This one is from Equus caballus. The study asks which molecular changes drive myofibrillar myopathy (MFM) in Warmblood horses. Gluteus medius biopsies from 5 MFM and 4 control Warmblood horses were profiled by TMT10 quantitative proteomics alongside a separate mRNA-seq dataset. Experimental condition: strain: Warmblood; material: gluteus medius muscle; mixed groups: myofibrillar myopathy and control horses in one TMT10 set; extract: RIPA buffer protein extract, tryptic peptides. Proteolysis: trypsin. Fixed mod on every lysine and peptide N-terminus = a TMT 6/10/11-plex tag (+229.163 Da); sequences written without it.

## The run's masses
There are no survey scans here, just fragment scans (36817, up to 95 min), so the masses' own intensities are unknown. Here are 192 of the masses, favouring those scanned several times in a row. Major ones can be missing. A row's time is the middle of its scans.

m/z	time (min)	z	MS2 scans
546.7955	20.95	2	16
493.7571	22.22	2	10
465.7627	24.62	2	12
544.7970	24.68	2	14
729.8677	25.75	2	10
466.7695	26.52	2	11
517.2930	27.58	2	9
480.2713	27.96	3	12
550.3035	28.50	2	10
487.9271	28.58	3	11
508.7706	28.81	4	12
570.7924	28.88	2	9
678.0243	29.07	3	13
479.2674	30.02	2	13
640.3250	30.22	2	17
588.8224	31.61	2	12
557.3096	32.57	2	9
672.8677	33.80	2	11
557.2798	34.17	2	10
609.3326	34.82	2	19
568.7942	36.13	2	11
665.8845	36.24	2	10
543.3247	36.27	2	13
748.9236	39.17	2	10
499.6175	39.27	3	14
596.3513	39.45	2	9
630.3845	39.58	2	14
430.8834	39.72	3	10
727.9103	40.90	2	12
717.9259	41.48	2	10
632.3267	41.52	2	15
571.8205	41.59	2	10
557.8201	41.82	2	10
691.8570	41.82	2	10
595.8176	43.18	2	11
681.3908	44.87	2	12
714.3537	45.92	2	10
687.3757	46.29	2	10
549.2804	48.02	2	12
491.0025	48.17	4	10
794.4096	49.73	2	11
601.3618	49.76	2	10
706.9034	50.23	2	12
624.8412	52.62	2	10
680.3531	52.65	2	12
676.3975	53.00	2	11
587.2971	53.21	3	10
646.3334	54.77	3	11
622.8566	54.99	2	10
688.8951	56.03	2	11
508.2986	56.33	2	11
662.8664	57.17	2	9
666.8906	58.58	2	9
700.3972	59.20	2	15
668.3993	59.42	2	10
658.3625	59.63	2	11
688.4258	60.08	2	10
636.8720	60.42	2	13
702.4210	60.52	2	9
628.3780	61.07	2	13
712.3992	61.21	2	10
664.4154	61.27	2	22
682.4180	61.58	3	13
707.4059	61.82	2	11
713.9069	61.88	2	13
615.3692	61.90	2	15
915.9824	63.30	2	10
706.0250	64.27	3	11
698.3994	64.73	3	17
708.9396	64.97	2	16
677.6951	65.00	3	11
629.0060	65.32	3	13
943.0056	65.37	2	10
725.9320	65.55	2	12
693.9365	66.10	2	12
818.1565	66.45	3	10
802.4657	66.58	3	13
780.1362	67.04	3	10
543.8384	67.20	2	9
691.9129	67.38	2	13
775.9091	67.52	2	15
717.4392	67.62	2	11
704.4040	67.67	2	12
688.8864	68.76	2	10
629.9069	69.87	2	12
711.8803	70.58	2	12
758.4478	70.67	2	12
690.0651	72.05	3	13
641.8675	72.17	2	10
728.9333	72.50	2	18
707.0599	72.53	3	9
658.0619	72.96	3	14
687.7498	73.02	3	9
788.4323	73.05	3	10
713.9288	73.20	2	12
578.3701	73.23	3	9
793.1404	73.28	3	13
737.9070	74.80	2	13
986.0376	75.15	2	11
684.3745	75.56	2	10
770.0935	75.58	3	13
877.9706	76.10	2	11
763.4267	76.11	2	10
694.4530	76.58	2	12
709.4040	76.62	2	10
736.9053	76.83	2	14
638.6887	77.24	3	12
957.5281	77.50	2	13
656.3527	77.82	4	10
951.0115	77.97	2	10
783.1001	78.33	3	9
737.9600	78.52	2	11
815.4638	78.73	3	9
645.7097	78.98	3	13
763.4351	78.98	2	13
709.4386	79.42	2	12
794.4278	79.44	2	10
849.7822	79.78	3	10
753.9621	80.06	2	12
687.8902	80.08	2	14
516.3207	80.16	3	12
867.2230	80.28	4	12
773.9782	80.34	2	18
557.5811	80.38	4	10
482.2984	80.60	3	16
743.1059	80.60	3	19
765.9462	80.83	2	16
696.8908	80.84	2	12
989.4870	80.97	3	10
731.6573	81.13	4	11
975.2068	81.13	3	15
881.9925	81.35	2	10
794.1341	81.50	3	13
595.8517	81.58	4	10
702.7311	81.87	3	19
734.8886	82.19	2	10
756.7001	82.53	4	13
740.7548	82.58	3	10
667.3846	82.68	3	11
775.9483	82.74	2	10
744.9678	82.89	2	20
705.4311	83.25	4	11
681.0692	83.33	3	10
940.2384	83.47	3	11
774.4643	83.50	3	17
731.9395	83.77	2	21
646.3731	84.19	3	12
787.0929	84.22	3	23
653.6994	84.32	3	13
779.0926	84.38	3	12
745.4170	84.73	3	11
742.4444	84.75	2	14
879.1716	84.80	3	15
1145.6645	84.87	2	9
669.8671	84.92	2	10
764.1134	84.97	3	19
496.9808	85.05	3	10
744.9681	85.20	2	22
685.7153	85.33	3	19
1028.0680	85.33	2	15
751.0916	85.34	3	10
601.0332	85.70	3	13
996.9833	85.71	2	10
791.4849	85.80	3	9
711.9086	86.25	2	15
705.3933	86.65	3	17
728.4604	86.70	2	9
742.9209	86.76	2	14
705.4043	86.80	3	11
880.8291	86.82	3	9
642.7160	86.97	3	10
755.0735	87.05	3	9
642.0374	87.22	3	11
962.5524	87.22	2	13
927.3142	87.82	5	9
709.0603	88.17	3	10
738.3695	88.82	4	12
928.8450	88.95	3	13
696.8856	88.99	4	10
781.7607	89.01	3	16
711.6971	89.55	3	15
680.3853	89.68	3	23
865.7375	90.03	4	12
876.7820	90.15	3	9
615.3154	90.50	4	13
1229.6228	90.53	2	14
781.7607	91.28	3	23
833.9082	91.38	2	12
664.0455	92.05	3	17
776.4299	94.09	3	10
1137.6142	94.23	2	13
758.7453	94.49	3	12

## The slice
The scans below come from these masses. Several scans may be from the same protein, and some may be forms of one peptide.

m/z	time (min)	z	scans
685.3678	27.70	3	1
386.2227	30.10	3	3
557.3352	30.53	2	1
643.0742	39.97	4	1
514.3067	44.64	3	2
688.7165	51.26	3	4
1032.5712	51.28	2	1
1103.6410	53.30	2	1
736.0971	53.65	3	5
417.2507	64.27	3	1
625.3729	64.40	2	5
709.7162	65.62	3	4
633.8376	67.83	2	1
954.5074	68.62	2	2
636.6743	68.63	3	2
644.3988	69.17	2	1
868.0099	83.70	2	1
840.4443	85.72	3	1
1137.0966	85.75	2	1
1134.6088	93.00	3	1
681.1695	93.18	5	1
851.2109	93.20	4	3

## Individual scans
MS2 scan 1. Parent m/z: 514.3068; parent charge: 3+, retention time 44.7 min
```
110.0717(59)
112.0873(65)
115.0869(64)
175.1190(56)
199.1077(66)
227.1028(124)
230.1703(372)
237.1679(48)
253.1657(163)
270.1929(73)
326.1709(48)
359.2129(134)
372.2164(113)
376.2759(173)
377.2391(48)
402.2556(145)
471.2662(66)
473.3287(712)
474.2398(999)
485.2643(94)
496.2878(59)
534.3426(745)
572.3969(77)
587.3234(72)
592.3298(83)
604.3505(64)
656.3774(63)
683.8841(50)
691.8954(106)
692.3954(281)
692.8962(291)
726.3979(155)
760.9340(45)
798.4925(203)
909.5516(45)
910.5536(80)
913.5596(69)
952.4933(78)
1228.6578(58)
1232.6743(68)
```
Annotation: 474.2398: b2 | 534.3426: y7++ | 473.3287: y2 | 230.1703: intact tag | 798.4925: y5 | 376.2759: y1 | 726.3979: b4-NH3 | 359.2129: b1 | 227.1028: int(PE) | 372.2164: b4++ | 485.2643: b6++ | 952.4933: b6-NH3 | 572.3969: y3 | 270.1929: int(IR) | 587.3234: b3 | 199.1077: int(PE-CO) | 112.0873: immonium R-NH3 | 496.2878: int(IRPE) | 326.1709: int(PEV) | 237.1679: y2++
Sequence: EDIRPEVPK, probability 99%

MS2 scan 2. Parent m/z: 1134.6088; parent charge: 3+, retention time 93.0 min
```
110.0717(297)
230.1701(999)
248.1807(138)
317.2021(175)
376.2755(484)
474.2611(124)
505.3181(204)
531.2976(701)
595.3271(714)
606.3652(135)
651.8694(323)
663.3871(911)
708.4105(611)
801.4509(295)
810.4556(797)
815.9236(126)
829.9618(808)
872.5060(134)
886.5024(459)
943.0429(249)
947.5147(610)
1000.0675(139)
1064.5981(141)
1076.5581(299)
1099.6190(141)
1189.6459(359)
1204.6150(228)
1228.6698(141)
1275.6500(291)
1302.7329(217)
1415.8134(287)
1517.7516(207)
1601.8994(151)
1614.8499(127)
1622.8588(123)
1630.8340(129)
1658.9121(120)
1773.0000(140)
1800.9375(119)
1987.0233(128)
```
Annotation: 230.1701: intact tag | 663.3871: y4 | 829.9618: b11++ | 810.4556: y5 | 595.3271: b7++ | 531.2976: b3 | 708.4105: b9++ | 947.5147: y6 | 376.2755: y1 | 886.5024: b12++ | 1189.6459: b7 | 651.8694: b8++ | 1076.5581: y7 | 110.0717: immonium H | 801.4509: b10++ | 1275.6500: y9 | 1415.8134: b9 | 943.0429: b13++ | 1204.6150: y8 | 1302.7329: b8 | 1517.7516: y11 | 505.3181: y2 | 317.2021: b1 | 1601.8994: b10 | 1099.6190: b16++ | 1000.0675: b14++ | 606.3652: y3 | 1630.8340: y12 | 1987.0233: y15 | 815.9236: y12++ | 474.2611: y6++ | 1658.9121: b11 | 1800.9375: y14
Sequence: SVDGKEDLIWGLLNQAQEHFGTEK, probability 99%

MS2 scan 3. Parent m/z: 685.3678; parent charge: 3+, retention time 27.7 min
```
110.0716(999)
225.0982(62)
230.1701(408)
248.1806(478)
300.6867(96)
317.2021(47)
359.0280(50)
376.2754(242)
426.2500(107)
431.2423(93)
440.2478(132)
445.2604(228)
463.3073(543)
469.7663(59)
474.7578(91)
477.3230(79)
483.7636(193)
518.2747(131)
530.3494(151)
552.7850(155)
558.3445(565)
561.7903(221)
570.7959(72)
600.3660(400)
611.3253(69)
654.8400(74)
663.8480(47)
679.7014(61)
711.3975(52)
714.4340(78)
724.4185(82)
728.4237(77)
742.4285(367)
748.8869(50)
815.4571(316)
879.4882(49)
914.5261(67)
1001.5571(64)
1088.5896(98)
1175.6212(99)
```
Annotation: 110.0716: immonium H | 558.3445: b4 | 463.3073: y2 | 230.1701: intact tag | 600.3660: y3 | 742.4285: b6 | 815.4571: y5 | 376.2754: y1 | 445.2604: b3 | 561.7903: b10-H2O++ | 483.7636: b8++ | 530.3494: a4 | 440.2478: b7++ | 518.2747: b9-H2O++ | 1175.6212: y9 | 1088.5896: y8 | 300.6867: y3++ | 431.2423: b7-H2O++ | 474.7578: b8-H2O++ | 724.4185: b6-H2O | 714.4340: a6 | 728.4237: y4 | 654.8400: b12-H2O++ | 570.7959: b10++ | 611.3253: b11-H2O++ | 914.5261: y6 | 1001.5571: y7 | 225.0982: int(SH) | 679.7014: prec-NH3+++ | 711.3975: y4-NH3 | 748.8869: y12++ | 879.4882: b7 | 663.8480: b12++ | 317.2021: b1
Sequence: SAGLPSHSSSVSQHSK, probability 99%

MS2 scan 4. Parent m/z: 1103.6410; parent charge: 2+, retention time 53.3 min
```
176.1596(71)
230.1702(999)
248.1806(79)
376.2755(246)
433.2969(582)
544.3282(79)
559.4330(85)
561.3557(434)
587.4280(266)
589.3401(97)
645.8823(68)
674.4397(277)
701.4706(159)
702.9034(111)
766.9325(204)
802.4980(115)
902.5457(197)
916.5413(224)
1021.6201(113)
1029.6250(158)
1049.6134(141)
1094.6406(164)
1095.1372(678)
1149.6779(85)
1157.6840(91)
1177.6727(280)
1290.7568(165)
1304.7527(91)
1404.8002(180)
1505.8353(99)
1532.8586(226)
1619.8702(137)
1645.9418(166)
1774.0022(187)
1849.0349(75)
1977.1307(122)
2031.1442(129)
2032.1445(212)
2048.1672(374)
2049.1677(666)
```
Annotation: 230.1702: intact tag | 1095.1372: prec-NH3++ | 433.2969: y2 | 561.3557: y3 | 1177.6727: b6 | 674.4397: y4 | 587.4280: b1 | 376.2755: y1 | 1532.8586: b9 | 916.5413: y6 | 766.9325: b9++ | 902.5457: b4 | 1774.0022: b11 | 1404.8002: b8 | 1645.9418: b10 | 1290.7568: b7 | 1094.6406: prec-H2O++ | 701.4706: b2 | 1029.6250: y7 | 1049.6134: b5 | 1619.8702: y12 | 802.4980: y5 | 1021.6201: a5 | 702.9034: b8++ | 1505.8353: y11 | 589.3401: b6++ | 1157.6840: y8 | 1304.7527: y9 | 559.4330: a1 | 1149.6779: a6 | 544.3282: y3-NH3 | 645.8823: b7++
Sequence: KNSNFQLNQLQGK, probability 99%

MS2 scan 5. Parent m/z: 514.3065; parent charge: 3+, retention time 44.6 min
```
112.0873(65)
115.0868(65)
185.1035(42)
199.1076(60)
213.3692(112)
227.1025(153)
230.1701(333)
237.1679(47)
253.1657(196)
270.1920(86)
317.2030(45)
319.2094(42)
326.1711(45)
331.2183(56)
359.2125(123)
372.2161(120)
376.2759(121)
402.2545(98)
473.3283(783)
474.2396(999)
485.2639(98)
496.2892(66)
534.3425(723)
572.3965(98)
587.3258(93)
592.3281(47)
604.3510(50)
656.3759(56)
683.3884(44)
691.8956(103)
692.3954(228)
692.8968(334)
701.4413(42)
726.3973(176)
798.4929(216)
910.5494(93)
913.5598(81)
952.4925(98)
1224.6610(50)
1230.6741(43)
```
The same precursor as scan 1 and at about the same time. The peaks in common include that scan's b4++, b6++, y1, y2, y2++, y3, y5 and y7++.
Annotation: 474.2396: b2 | 473.3283: y2 | 534.3425: y7++ | 230.1701: intact tag | 798.4929: y5 | 726.3973: b4-NH3 | 227.1025: int(PE) | 359.2125: b1 | 376.2759: y1 | 372.2161: b4++ | 485.2639: b6++ | 572.3965: y3 | 952.4925: b6-NH3 | 587.3258: b3 | 270.1920: int(IR) | 496.2892: int(IRPE) | 112.0873: immonium R-NH3 | 199.1076: int(PE-CO) | 331.2183: a1 | 237.1679: y2++ | 326.1711: int(PEV) | 701.4413: y4
Sequence: EDIRPEVPK, probability 99%

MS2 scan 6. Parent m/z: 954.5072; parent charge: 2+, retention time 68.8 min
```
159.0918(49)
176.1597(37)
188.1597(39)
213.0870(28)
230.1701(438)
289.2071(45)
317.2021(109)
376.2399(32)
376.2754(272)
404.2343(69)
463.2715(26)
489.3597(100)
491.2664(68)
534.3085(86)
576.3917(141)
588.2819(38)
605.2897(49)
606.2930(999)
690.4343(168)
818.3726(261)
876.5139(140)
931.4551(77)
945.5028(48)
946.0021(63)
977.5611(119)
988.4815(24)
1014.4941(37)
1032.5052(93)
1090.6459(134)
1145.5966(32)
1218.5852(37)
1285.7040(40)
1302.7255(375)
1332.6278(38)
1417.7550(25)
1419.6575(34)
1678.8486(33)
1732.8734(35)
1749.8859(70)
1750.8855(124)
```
Annotation: 606.2930: b4 | 230.1701: intact tag | 1302.7255: y9 | 376.2754: y1 | 818.3726: b6 | 690.4343: y4 | 576.3917: y3 | 876.5139: y5 | 1090.6459: y7 | 977.5611: y6 | 317.2021: b1 | 489.3597: y2 | 1032.5052: b8 | 931.4551: b7 | 404.2343: b2 | 491.2664: b3 | 946.0021: prec-NH3++ | 159.0918: immonium W | 945.5028: prec-H2O++ | 289.2071: a1 | 1285.7040: y9-NH3 | 1332.6278: b10 | 588.2819: b4-H2O | 1014.4941: b8-H2O | 1218.5852: b9 | 1419.6575: b11 | 376.2399: a2 | 213.0870: int(DP) | 463.2715: a3 | 1417.7550: y10
Sequence: SSSDPDLTWNSLK, probability 99%

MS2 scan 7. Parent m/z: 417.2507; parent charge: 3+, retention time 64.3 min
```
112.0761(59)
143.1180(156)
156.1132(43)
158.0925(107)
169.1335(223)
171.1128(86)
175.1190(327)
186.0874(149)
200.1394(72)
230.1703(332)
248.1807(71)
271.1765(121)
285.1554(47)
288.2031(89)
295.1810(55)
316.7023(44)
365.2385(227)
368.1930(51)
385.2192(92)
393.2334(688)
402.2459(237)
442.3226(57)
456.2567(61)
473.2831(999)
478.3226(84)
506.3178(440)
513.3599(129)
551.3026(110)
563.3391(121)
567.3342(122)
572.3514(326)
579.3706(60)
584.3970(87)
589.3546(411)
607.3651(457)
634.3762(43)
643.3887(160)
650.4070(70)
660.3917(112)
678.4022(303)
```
Annotation: 473.2831: y4 | 393.2334: b1 | 607.3651: b3 | 506.3178: b2 | 589.3546: b3-H2O | 230.1703: intact tag | 175.1190: y1 | 572.3514: y5 | 678.4022: b4 | 402.2459: y3 | 365.2385: a1 | 643.3887: y6 | 143.1180: int(AV-CO) | 186.0874: int(AN) | 271.1765: y2-NH3 | 660.3917: b4-H2O | 158.0925: y1-NH3 | 385.2192: y3-NH3 | 288.2031: y2 | 171.1128: int(AV) | 478.3226: a2 | 650.4070: a4 | 456.2567: y4-NH3 | 579.3706: a3 | 285.1554: int(VAN)
Sequence: YLTAVANLR, probability 99%

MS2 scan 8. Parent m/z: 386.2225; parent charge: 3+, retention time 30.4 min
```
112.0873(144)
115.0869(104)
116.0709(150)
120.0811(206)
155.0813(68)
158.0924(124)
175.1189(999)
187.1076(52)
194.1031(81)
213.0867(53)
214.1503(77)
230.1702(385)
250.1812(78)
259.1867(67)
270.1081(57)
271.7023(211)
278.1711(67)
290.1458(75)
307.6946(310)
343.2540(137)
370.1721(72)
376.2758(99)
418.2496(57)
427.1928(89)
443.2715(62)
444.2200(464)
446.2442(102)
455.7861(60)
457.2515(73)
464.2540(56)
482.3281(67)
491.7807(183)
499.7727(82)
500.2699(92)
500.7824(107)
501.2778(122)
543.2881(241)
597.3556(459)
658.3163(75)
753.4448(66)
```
Annotation: 175.1189: y1 | 444.2200: y4 | 597.3556: b3-NH3 | 230.1702: intact tag | 307.6946: b3++ | 543.2881: y5 | 491.7807: b7++ | 112.0873: immonium R-NH3 | 343.2540: b1 | 158.0924: y1-NH3 | 427.1928: y4-NH3 | 194.1031: y3++ | 250.1812: b2++ | 290.1458: y2 | 658.3163: y6 | 370.1721: y3-NH3 | 155.0813: int(GP) | 482.3281: b2-NH3 | 753.4448: b5-NH3 | 270.1081: int(GPD) | 213.0867: int(PD)
Sequence: IRDVGPDR, probability 90%

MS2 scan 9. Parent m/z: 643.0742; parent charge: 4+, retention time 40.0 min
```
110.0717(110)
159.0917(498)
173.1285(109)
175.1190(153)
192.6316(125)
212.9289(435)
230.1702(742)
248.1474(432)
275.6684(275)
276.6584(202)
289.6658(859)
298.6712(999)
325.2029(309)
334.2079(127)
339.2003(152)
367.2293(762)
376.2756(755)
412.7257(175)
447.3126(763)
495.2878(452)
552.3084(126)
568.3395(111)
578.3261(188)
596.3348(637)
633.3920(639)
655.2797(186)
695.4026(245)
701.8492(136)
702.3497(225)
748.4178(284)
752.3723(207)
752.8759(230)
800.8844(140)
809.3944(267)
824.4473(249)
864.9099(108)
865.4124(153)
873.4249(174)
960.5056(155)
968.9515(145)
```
Annotation: 298.6712: b3++ | 289.6658: b3-H2O++ | 447.3126: y2 | 367.2293: b1 | 376.2756: y1 | 230.1702: intact tag | 633.3920: y3 | 596.3348: b3 | 159.0917: immonium W | 495.2878: b2 | 248.1474: b2++ | 748.4178: y4 | 809.3944: y12++ | 824.4473: b5 | 695.4026: b4 | 752.8759: y11++ iso1 | 702.3497: y10++ iso1 | 752.3723: y11++ | 578.3261: b3-H2O | 412.7257: b5++ | 873.4249: y13++ | 960.5056: y6 | 865.4124: y13-NH3++ iso1 | 339.2003: b4-H2O++ | 968.9515: b15++ | 800.8844: y12-NH3++ | 701.8492: y10++ | 568.3395: a3 | 110.0717: immonium H | 864.9099: y13-NH3++
Sequence: HQTVEQNTDGRNPDDWAK, probability 99%

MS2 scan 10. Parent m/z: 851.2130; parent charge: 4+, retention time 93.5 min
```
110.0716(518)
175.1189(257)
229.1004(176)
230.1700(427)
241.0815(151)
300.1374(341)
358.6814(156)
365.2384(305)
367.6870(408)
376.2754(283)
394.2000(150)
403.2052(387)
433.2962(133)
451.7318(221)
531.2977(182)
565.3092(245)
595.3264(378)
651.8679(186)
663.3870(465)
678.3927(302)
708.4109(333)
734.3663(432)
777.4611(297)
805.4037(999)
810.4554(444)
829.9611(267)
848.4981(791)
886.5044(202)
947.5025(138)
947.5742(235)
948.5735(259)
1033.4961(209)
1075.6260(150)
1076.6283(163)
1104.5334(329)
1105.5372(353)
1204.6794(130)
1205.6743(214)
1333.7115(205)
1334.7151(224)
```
The same neutral mass as scan 2, at another charge. Shared peaks include scan 2's b7++, b8++, b9++, b11++, b12++, y1, y4 and y5.
Annotation: 110.0716: immonium H | 663.3870: y4 | 810.4554: y5 | 230.1700: intact tag | 595.3264: b7++ | 708.4109: b9++ | 376.2754: y1 | 829.9611: b11++ | 886.5044: b12++ | 651.8679: b8++ | 531.2977: b3
Sequence: SVDGKEDLIWGLLNQAQEHFGTEK, probability 90%

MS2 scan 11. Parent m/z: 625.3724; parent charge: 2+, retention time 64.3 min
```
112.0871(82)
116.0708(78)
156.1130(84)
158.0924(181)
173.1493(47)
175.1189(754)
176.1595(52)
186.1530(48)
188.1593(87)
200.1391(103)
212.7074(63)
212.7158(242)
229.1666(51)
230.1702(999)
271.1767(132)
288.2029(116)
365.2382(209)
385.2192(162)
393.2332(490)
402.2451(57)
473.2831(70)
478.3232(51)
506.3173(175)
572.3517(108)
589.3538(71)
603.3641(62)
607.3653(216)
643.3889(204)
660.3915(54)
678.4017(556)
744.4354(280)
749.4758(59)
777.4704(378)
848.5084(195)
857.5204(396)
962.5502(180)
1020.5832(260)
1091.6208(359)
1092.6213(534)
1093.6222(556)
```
The same neutral mass as scan 7, in a different charge state and at about the same time. Shared peaks include that scan's b3, b4, y1, y2, y3, y4, y5 and y6.
Annotation: 230.1702: intact tag | 175.1189: y1 | 678.4017: b4 | 393.2332: b1 | 857.5204: y8 | 777.4704: b5 | 744.4354: y7 | 607.3653: b3 | 365.2382: a1 | 643.3889: y6 | 848.5084: b6 | 158.0924: y1-NH3 | 962.5502: b7 | 506.3173: b2 | 385.2192: y3-NH3 | 271.1767: y2-NH3 | 288.2029: y2 | 572.3517: y5 | 112.0871: immonium R-NH3 | 589.3538: b3-H2O | 473.2831: y4 | 749.4758: a5 | 402.2451: y3 | 660.3915: b4-H2O | 478.3232: a2
Sequence: YLTAVANLR, probability 99%

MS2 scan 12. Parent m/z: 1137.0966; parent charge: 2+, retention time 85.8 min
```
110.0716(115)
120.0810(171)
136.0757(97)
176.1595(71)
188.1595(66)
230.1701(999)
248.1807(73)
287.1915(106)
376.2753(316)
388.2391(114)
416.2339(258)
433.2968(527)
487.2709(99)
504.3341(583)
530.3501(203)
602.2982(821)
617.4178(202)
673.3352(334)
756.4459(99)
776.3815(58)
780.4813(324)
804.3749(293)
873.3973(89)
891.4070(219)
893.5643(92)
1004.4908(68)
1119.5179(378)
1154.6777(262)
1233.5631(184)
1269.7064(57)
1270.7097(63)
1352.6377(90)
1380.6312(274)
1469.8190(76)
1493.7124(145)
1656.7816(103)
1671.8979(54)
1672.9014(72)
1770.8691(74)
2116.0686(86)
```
Annotation: 230.1701: intact tag | 602.2982: b4 | 504.3341: y3 | 433.2968: y2 | 1119.5179: b9 | 673.3352: b5 | 780.4813: y5 | 376.2753: y1 | 804.3749: b6 | 1380.6312: b12 | 1154.6777: y9 | 416.2339: b2 | 891.4070: b7 | 617.4178: y4 | 1233.5631: b11 | 120.0810: immonium F | 1493.7124: b13 | 388.2391: a2 | 287.1915: b1 | 1656.7816: b14 | 487.2709: b3 | 136.0757: immonium Y | 893.5643: y6 | 1352.6377: a12 | 873.3973: b7-H2O | 1469.8190: y12 | 1672.9014: y14 iso1 | 1004.4908: b8 | 1270.7097: y10 iso1 | 776.3815: a6 | 1269.7064: y10 | 1671.8979: y14
Sequence: GEADAMSLDGGFIYIAGK, probability 99%

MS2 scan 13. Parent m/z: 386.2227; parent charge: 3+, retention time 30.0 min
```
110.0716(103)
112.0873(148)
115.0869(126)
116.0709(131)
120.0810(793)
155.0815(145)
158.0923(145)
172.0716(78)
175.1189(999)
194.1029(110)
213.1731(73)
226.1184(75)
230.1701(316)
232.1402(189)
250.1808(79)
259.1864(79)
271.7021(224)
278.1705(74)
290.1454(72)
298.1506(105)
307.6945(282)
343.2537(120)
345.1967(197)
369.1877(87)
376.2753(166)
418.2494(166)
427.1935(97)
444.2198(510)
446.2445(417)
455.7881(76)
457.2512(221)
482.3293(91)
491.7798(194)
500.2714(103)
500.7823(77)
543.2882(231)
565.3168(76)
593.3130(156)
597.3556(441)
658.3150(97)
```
The same precursor as scan 8 and at about the same time. The peaks in common include that scan's b3++, b7++, y1, y2, y3++, y4, y5 and y6.
Annotation: 175.1189: y1 | 444.2198: y4 | 597.3556: b3-NH3 | 230.1701: intact tag | 307.6945: b3++ | 543.2882: y5 | 491.7798: b7++ | 112.0873: immonium R-NH3 | 155.0815: int(GP) | 158.0923: y1-NH3 | 343.2537: b1 | 194.1029: y3++ | 427.1935: y4-NH3 | 658.3150: y6 | 482.3293: b2-NH3 | 369.1877: y3-H2O | 250.1808: b2++ | 290.1454: y2
Sequence: IRDVGPDR, probability 90%

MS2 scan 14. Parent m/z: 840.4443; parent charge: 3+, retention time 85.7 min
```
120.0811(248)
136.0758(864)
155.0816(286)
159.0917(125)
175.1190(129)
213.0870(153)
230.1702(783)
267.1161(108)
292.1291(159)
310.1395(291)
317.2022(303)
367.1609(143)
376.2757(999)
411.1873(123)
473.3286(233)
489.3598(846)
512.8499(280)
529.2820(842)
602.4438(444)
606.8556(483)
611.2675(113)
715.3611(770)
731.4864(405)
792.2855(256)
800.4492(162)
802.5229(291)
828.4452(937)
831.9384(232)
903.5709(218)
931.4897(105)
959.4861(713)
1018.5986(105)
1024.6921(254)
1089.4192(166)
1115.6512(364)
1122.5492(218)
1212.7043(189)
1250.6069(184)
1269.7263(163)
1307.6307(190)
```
Annotation: 376.2757: y1 | 828.4452: b5 | 136.0758: immonium Y | 489.3598: y2 | 529.2820: b3 | 230.1702: intact tag | 715.3611: b4 | 959.4861: b6 | 606.8556: y9++ | 602.4438: y3 | 731.4864: y4 | 1115.6512: y8 | 317.2022: b1 | 310.1395: int(PPD) | 802.5229: y5 | 155.0816: int(GP) | 1122.5492: b7 | 903.5709: y6 | 1307.6307: b9 | 1212.7043: y9 | 1250.6069: b8 | 1269.7263: y10 | 800.4492: a5 | 292.1291: int(YQ) | 213.0870: int(PD) | 367.1609: int(GPPD) | 159.0917: immonium W | 411.1873: int(PPDT) | 611.2675: int(PPDTAE) | 931.4897: a6 | 1018.5986: y7
Sequence: SPDWLMYQGPPDTAEIIK, probability 99%

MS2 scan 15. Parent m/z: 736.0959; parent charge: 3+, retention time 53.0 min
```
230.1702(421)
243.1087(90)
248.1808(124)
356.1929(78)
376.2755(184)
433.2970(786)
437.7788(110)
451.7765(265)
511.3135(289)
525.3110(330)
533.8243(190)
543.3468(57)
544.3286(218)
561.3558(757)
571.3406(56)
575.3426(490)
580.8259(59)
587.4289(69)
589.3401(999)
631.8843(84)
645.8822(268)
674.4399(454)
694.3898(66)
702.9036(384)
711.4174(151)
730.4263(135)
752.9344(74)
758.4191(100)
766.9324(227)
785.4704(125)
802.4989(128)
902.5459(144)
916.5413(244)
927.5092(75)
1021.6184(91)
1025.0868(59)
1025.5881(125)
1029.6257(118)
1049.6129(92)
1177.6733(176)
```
The same neutral mass as scan 4, at another charge and at about the same time. Recurring here: that scan's b9++, y1, y2, y3, y4, y5, y6 and y7.
Annotation: 589.3401: b6++ | 433.2970: y2 | 561.3558: y3 | 674.4399: y4 | 230.1702: intact tag | 702.9036: b8++ | 525.3110: b5++ | 645.8822: b7++ | 451.7765: b4++ | 916.5413: y6 | 766.9324: b9++ | 544.3286: y3-NH3 | 376.2755: y1 | 1177.6733: b6 | 902.5459: b4 | 730.4263: prec-NH3+++ | 802.4989: y5 | 785.4704: y5-NH3 | 1029.6257: y7 | 758.4191: b9-NH3++ | 1049.6129: b5 | 1021.6184: a5 | 243.1087: int(NQ) | 356.1929: int(QLN) | 587.4289: b1 | 694.3898: b8-NH3++ | 580.8259: b6-NH3++ | 543.3468: y3-H2O
Sequence: KNSNFQLNQLQGK, probability 99%

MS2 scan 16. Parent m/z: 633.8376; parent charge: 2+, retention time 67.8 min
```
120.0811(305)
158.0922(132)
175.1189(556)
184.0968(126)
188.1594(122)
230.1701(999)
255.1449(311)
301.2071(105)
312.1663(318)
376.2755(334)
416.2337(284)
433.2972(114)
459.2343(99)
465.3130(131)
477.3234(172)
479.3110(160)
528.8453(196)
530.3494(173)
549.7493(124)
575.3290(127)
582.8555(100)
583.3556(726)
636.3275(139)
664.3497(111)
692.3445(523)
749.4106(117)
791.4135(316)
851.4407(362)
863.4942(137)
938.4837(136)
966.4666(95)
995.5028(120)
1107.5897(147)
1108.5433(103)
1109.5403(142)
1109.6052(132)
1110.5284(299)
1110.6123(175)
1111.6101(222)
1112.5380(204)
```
Annotation: 230.1701: intact tag | 175.1189: y1 | 692.3445: b4 | 851.4407: y7 | 312.1663: y3-NH3 | 791.4135: b5 | 255.1449: y2-NH3 | 120.0811: immonium F | 416.2337: b2 | 938.4837: b6 | 158.0922: y1-NH3 | 575.3290: y5 | 995.5028: b7 | 664.3497: a4 | 301.2071: b1 | 459.2343: y4-NH3 | 966.4666: y8
Sequence: ADFEVFGPR, probability 99%

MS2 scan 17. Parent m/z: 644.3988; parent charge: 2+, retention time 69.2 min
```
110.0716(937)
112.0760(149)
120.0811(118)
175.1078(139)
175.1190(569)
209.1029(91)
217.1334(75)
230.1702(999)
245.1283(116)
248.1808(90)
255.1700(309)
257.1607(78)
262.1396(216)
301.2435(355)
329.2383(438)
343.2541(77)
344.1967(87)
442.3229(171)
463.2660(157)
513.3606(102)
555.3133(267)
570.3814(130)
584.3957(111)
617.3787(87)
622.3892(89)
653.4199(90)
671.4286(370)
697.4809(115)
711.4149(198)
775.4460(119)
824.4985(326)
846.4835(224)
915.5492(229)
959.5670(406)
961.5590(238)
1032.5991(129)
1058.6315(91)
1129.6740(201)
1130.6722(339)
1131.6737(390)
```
Annotation: 230.1702: intact tag | 175.1190: y1 | 329.2383: b1 | 959.5670: y9 | 671.4286: b5 | 301.2435: a1 | 915.5492: b7 | 846.4835: y8 | 442.3229: b2 | 570.3814: b4 | 775.4460: y7 | 120.0811: immonium F | 513.3606: b3 | 653.4199: b5-H2O | 344.1967: int(PFV) | 617.3787: y5 | 257.1607: y2-NH3
Sequence: VLAGTPFVVR, probability 99%

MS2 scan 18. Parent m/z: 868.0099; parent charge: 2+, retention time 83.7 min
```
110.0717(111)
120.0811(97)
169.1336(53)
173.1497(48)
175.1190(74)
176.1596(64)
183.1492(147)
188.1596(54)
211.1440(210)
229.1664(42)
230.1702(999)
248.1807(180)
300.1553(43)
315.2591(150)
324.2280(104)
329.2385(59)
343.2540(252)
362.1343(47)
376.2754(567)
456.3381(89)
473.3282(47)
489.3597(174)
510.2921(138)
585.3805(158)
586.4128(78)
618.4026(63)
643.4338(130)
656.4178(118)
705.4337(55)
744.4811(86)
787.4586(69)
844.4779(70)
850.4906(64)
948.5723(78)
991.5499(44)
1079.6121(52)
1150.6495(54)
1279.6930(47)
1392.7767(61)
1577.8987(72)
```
Annotation: 230.1702: intact tag | 376.2754: y1 | 343.2540: b1 | 211.1440: int(PL) | 489.3597: y2 | 585.3805: b3 | 315.2591: a1 | 183.1492: int(PL-CO) | 643.4338: y4 | 656.4178: b4 | 120.0811: immonium F | 456.3381: b2 | 744.4811: y5 | 586.4128: y3 | 948.5723: y7 | 844.4779: b6 | 787.4586: b5 | 1392.7767: y11 | 1150.6495: y9 | 1079.6121: y8 | 1279.6930: y10 | 991.5499: b7
Sequence: IIEAMGFTGPLK, probability 99%

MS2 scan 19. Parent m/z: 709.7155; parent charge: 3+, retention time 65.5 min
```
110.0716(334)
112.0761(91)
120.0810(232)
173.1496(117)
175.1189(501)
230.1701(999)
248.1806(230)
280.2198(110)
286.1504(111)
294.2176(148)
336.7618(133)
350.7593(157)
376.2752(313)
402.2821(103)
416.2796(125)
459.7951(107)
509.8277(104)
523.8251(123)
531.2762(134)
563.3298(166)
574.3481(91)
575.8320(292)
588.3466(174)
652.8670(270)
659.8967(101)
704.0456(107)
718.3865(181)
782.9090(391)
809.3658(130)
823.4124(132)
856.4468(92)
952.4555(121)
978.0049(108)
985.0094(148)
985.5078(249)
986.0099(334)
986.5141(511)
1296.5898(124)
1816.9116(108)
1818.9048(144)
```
Annotation: 230.1701: intact tag | 175.1189: y1 | 782.9090: b9++ | 652.8670: b7++ | 120.0810: immonium F | 718.3865: b8++ | 588.3466: b6++ | 563.3298: y4 | 350.7593: b2++ | 294.2176: b1++ | 823.4124: y6 | 416.2796: b3++ | 1296.5898: y10 | 523.8251: b5++ | 952.4555: y7 | 286.1504: y2-NH3 | 459.7951: b4++ | 704.0456: prec-NH3+++ | 856.4468: b10++
Sequence: KLMSQEEMEFIQR, probability 99%

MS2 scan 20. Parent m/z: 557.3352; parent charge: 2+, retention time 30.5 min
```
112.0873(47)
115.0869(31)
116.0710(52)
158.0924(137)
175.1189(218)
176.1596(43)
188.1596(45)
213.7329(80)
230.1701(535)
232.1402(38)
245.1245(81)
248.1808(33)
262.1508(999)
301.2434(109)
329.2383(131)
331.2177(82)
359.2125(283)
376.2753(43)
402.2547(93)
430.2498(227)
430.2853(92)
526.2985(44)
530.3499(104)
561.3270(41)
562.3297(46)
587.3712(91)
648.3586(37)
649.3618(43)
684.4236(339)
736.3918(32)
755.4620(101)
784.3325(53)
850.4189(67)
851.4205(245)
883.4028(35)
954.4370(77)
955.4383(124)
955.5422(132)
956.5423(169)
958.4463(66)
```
Annotation: 230.1701: intact tag | 684.4236: y5 | 359.2125: b1 | 430.2498: b2 | 530.3499: y3 | 755.4620: y6 | 402.2547: a2 | 587.3712: y4 | 331.2177: a1 | 376.2753: y1
Sequence: EAPGPGK, probability 99%

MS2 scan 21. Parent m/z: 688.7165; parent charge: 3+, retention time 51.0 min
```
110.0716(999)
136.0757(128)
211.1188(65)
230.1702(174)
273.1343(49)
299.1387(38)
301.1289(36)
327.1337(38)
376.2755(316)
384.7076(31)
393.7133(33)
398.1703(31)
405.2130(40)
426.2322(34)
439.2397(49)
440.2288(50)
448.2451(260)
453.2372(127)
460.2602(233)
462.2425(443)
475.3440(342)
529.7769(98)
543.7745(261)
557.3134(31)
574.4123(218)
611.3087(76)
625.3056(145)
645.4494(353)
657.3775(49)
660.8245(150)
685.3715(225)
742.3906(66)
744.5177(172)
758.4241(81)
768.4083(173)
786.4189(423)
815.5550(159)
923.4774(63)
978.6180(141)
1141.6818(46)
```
Annotation: 110.0716: immonium H | 462.2425: b6++ | 786.4189: b5 | 645.4494: y4 | 475.3440: y2 | 376.2755: y1 | 543.7745: b7++ | 460.2602: b2 | 685.3715: b4 | 574.4123: y3 | 230.1702: intact tag | 768.4083: b5-H2O | 744.5177: y5 | 815.5550: y6 | 660.8245: b9++ | 625.3056: b8++ | 978.6180: y7 | 136.0757: immonium Y | 453.2372: b6-H2O++ | 758.4241: a5 | 923.4774: b6 | 273.1343: int(HY-CO) | 657.3775: a4 | 1141.6818: y8 | 405.2130: int(YAVA) | 299.1387: int(YY-CO) | 327.1337: int(YY) | 301.1289: int(HY) | 557.3134: b3 | 398.1703: int(YYA)
Sequence: TEPQTHYYAVAVVK, probability 99%

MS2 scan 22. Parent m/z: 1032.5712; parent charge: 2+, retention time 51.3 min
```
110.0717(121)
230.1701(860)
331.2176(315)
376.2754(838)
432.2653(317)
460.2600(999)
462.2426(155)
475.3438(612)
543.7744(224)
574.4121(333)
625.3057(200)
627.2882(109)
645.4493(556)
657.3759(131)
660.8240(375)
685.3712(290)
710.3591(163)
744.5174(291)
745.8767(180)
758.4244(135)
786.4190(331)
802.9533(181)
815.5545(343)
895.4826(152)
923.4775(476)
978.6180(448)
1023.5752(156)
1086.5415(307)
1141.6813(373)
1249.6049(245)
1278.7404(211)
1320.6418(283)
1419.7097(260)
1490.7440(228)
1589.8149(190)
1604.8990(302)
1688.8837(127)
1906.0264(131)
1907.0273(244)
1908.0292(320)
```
The same neutral mass as scan 21, at another charge and at about the same time. Recurring here: scan 21's y1, y2, y3, y4, y5, y6, y7 and y8.
Annotation: 460.2600: b2 | 230.1701: intact tag | 376.2754: y1 | 475.3438: y2 | 645.4493: y4 | 923.4775: b6 | 978.6180: y7 | 660.8240: b9++ | 1141.6813: y8 | 815.5545: y6 | 574.4121: y3 | 786.4190: b5 | 432.2653: a2 | 331.2176: b1 | 1086.5415: b7 | 1604.8990: y12 | 744.5174: y5 | 685.3712: b4 | 1320.6418: b9 | 1419.7097: b10 | 1249.6049: b8 | 1490.7440: b11 | 543.7744: b7++ | 1278.7404: y9 | 625.3057: b8++ | 1589.8149: b12 | 802.9533: y12++ | 745.8767: b11++ | 710.3591: b10++ | 1023.5752: prec-H2O++ | 895.4826: a6 | 758.4244: a5 | 657.3759: a4 | 1688.8837: b13 | 110.0717: immonium H | 627.2882: int(PQTHY)
Sequence: TEPQTHYYAVAVVK, probability 99%

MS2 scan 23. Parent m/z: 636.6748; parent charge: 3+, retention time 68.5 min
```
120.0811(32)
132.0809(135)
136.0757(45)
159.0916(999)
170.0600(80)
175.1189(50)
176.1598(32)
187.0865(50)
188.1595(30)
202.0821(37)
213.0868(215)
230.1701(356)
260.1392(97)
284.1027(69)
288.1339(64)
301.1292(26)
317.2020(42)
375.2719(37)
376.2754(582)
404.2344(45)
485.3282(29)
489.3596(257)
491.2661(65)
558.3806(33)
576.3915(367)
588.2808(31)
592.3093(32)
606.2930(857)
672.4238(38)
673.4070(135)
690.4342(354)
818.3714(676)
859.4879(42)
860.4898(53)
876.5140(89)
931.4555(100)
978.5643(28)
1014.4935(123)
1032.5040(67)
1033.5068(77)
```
Same neutral mass as scan 6, at another charge and at about the same time. The peaks in common include that scan's b6, b7, b8, y1, y2, y3, y4 and y5.
Annotation: 159.0916: immonium W | 606.2930: b4 | 818.3714: b6 | 376.2754: y1 | 576.3915: y3 | 230.1701: intact tag | 690.4342: y4 | 489.3596: y2 | 213.0868: int(DP) | 673.4070: y4-NH3 | 1014.4935: b8-H2O | 931.4555: b7 | 260.1392: int(TW-CO) | 876.5140: y5 | 1033.5068: b8 iso1 | 1032.5040: b8 | 491.2661: b3 | 288.1339: int(TW) | 404.2344: b2 | 859.4879: y5-NH3 | 317.2020: b1 | 672.4238: y4-H2O | 202.0821: int(NS) | 558.3806: y3-H2O | 588.2808: b4-H2O | 301.1292: int(WN)
Sequence: SSSDPDLTWNSLK, probability 99%

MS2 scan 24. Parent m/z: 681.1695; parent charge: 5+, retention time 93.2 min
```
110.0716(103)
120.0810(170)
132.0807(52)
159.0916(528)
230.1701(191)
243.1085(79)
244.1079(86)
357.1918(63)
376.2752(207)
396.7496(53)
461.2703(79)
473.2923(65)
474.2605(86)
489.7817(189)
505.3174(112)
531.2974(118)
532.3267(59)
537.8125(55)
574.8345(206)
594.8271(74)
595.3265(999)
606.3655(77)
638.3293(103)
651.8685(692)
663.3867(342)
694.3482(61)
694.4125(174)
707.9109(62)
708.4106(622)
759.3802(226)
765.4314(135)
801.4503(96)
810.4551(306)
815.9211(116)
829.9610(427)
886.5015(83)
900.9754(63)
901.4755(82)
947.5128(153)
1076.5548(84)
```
The same neutral mass as scan 2, in a different charge state and at about the same time. Recurring here: that scan's y2, y3, y4, y5, y6, y6++, y7 and y12++.
Annotation: 595.3265: b7++ | 651.8685: b8++ | 708.4106: b9++ | 159.0916: immonium W | 829.9610: b11++ | 663.3867: y4 | 810.4551: y5 | 759.3802: y11++ | 376.2752: y1 | 230.1701: intact tag | 120.0810: immonium F | 947.5128: y6 | 531.2974: b3 | 815.9211: y12++ | 505.3174: y2 | 110.0716: immonium H | 638.3293: y9++ | 801.4503: b10++ | 244.1079: int(WG) | 474.2605: y6++ | 1076.5548: y7 | 886.5015: b12++ | 901.4755: y14++ iso1 | 243.1085: int(NQ) | 606.3655: y3 | 473.2923: b5++ | 900.9754: y14++ | 357.1918: int(IWG) | 537.8125: b6++
Sequence: SVDGKEDLIWGLLNQAQEHFGTEK, probability 99%

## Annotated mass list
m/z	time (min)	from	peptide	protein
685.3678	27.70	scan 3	SAGLPSHSSSVSQHSK	Mitochondrial 28S ribosomal protein S360-like protein (K9K2V8)
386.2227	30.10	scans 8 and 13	IRDVGPDR	-
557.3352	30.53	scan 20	EAPGPGK	JSRP1
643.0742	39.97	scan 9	HQTVEQNTDGRNPDDWAK	TF
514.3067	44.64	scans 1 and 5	EDIRPEVPK	TF
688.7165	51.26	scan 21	TEPQTHYYAVAVVK	TF
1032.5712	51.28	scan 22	TEPQTHYYAVAVVK	TF
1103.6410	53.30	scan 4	KNSNFQLNQLQGK	TF
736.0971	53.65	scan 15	KNSNFQLNQLQGK	TF
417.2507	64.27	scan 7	YLTAVANLR	TF
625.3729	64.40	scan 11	YLTAVANLR	TF
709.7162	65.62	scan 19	KLMSQEEMEFIQR	Mitochondrial 28S ribosomal protein S360-like protein (K9K2V8)
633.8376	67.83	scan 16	ADFEVFGPR	Ig-like domain-containing protein (A0A3Q2GX00)
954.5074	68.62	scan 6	SSSDPDLTWNSLK	TF
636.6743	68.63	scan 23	SSSDPDLTWNSLK	TF
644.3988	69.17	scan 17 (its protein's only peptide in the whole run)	VLAGTPFVVR	ICAM3 (rests on one peptide)
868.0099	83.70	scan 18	IIEAMGFTGPLK	FAM83C
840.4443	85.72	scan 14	SPDWLMYQGPPDTAEIIK	Mitochondrial 28S ribosomal protein S360-like protein (K9K2V8)
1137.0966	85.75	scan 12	GEADAMSLDGGFIYIAGK	TF
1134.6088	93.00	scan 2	SVDGKEDLIWGLLNQAQEHFGTEK	TF
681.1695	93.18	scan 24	SVDGKEDLIWGLLNQAQEHFGTEK	TF
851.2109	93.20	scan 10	SVDGKEDLIWGLLNQAQEHFGTEK	TF

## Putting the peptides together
- Scans 1, 2, 4, 5, 6, 7, 9, 10, 11, 12, 15, 21, 22, 23 and 24: 8 peptides of Serotransferrin (TF, P27425). These scans cover residues 105-131, 276-299, 349-357, 405-422, 457-469, 562-579 and 682-690 of its 706 residues.
- Scans 3, 14 and 19: 3 peptides of Mitochondrial 28S ribosomal protein S360-like protein (K9K2V8). These scans cover residues 38-53, 57-74 and 83-95 of its 99 residues.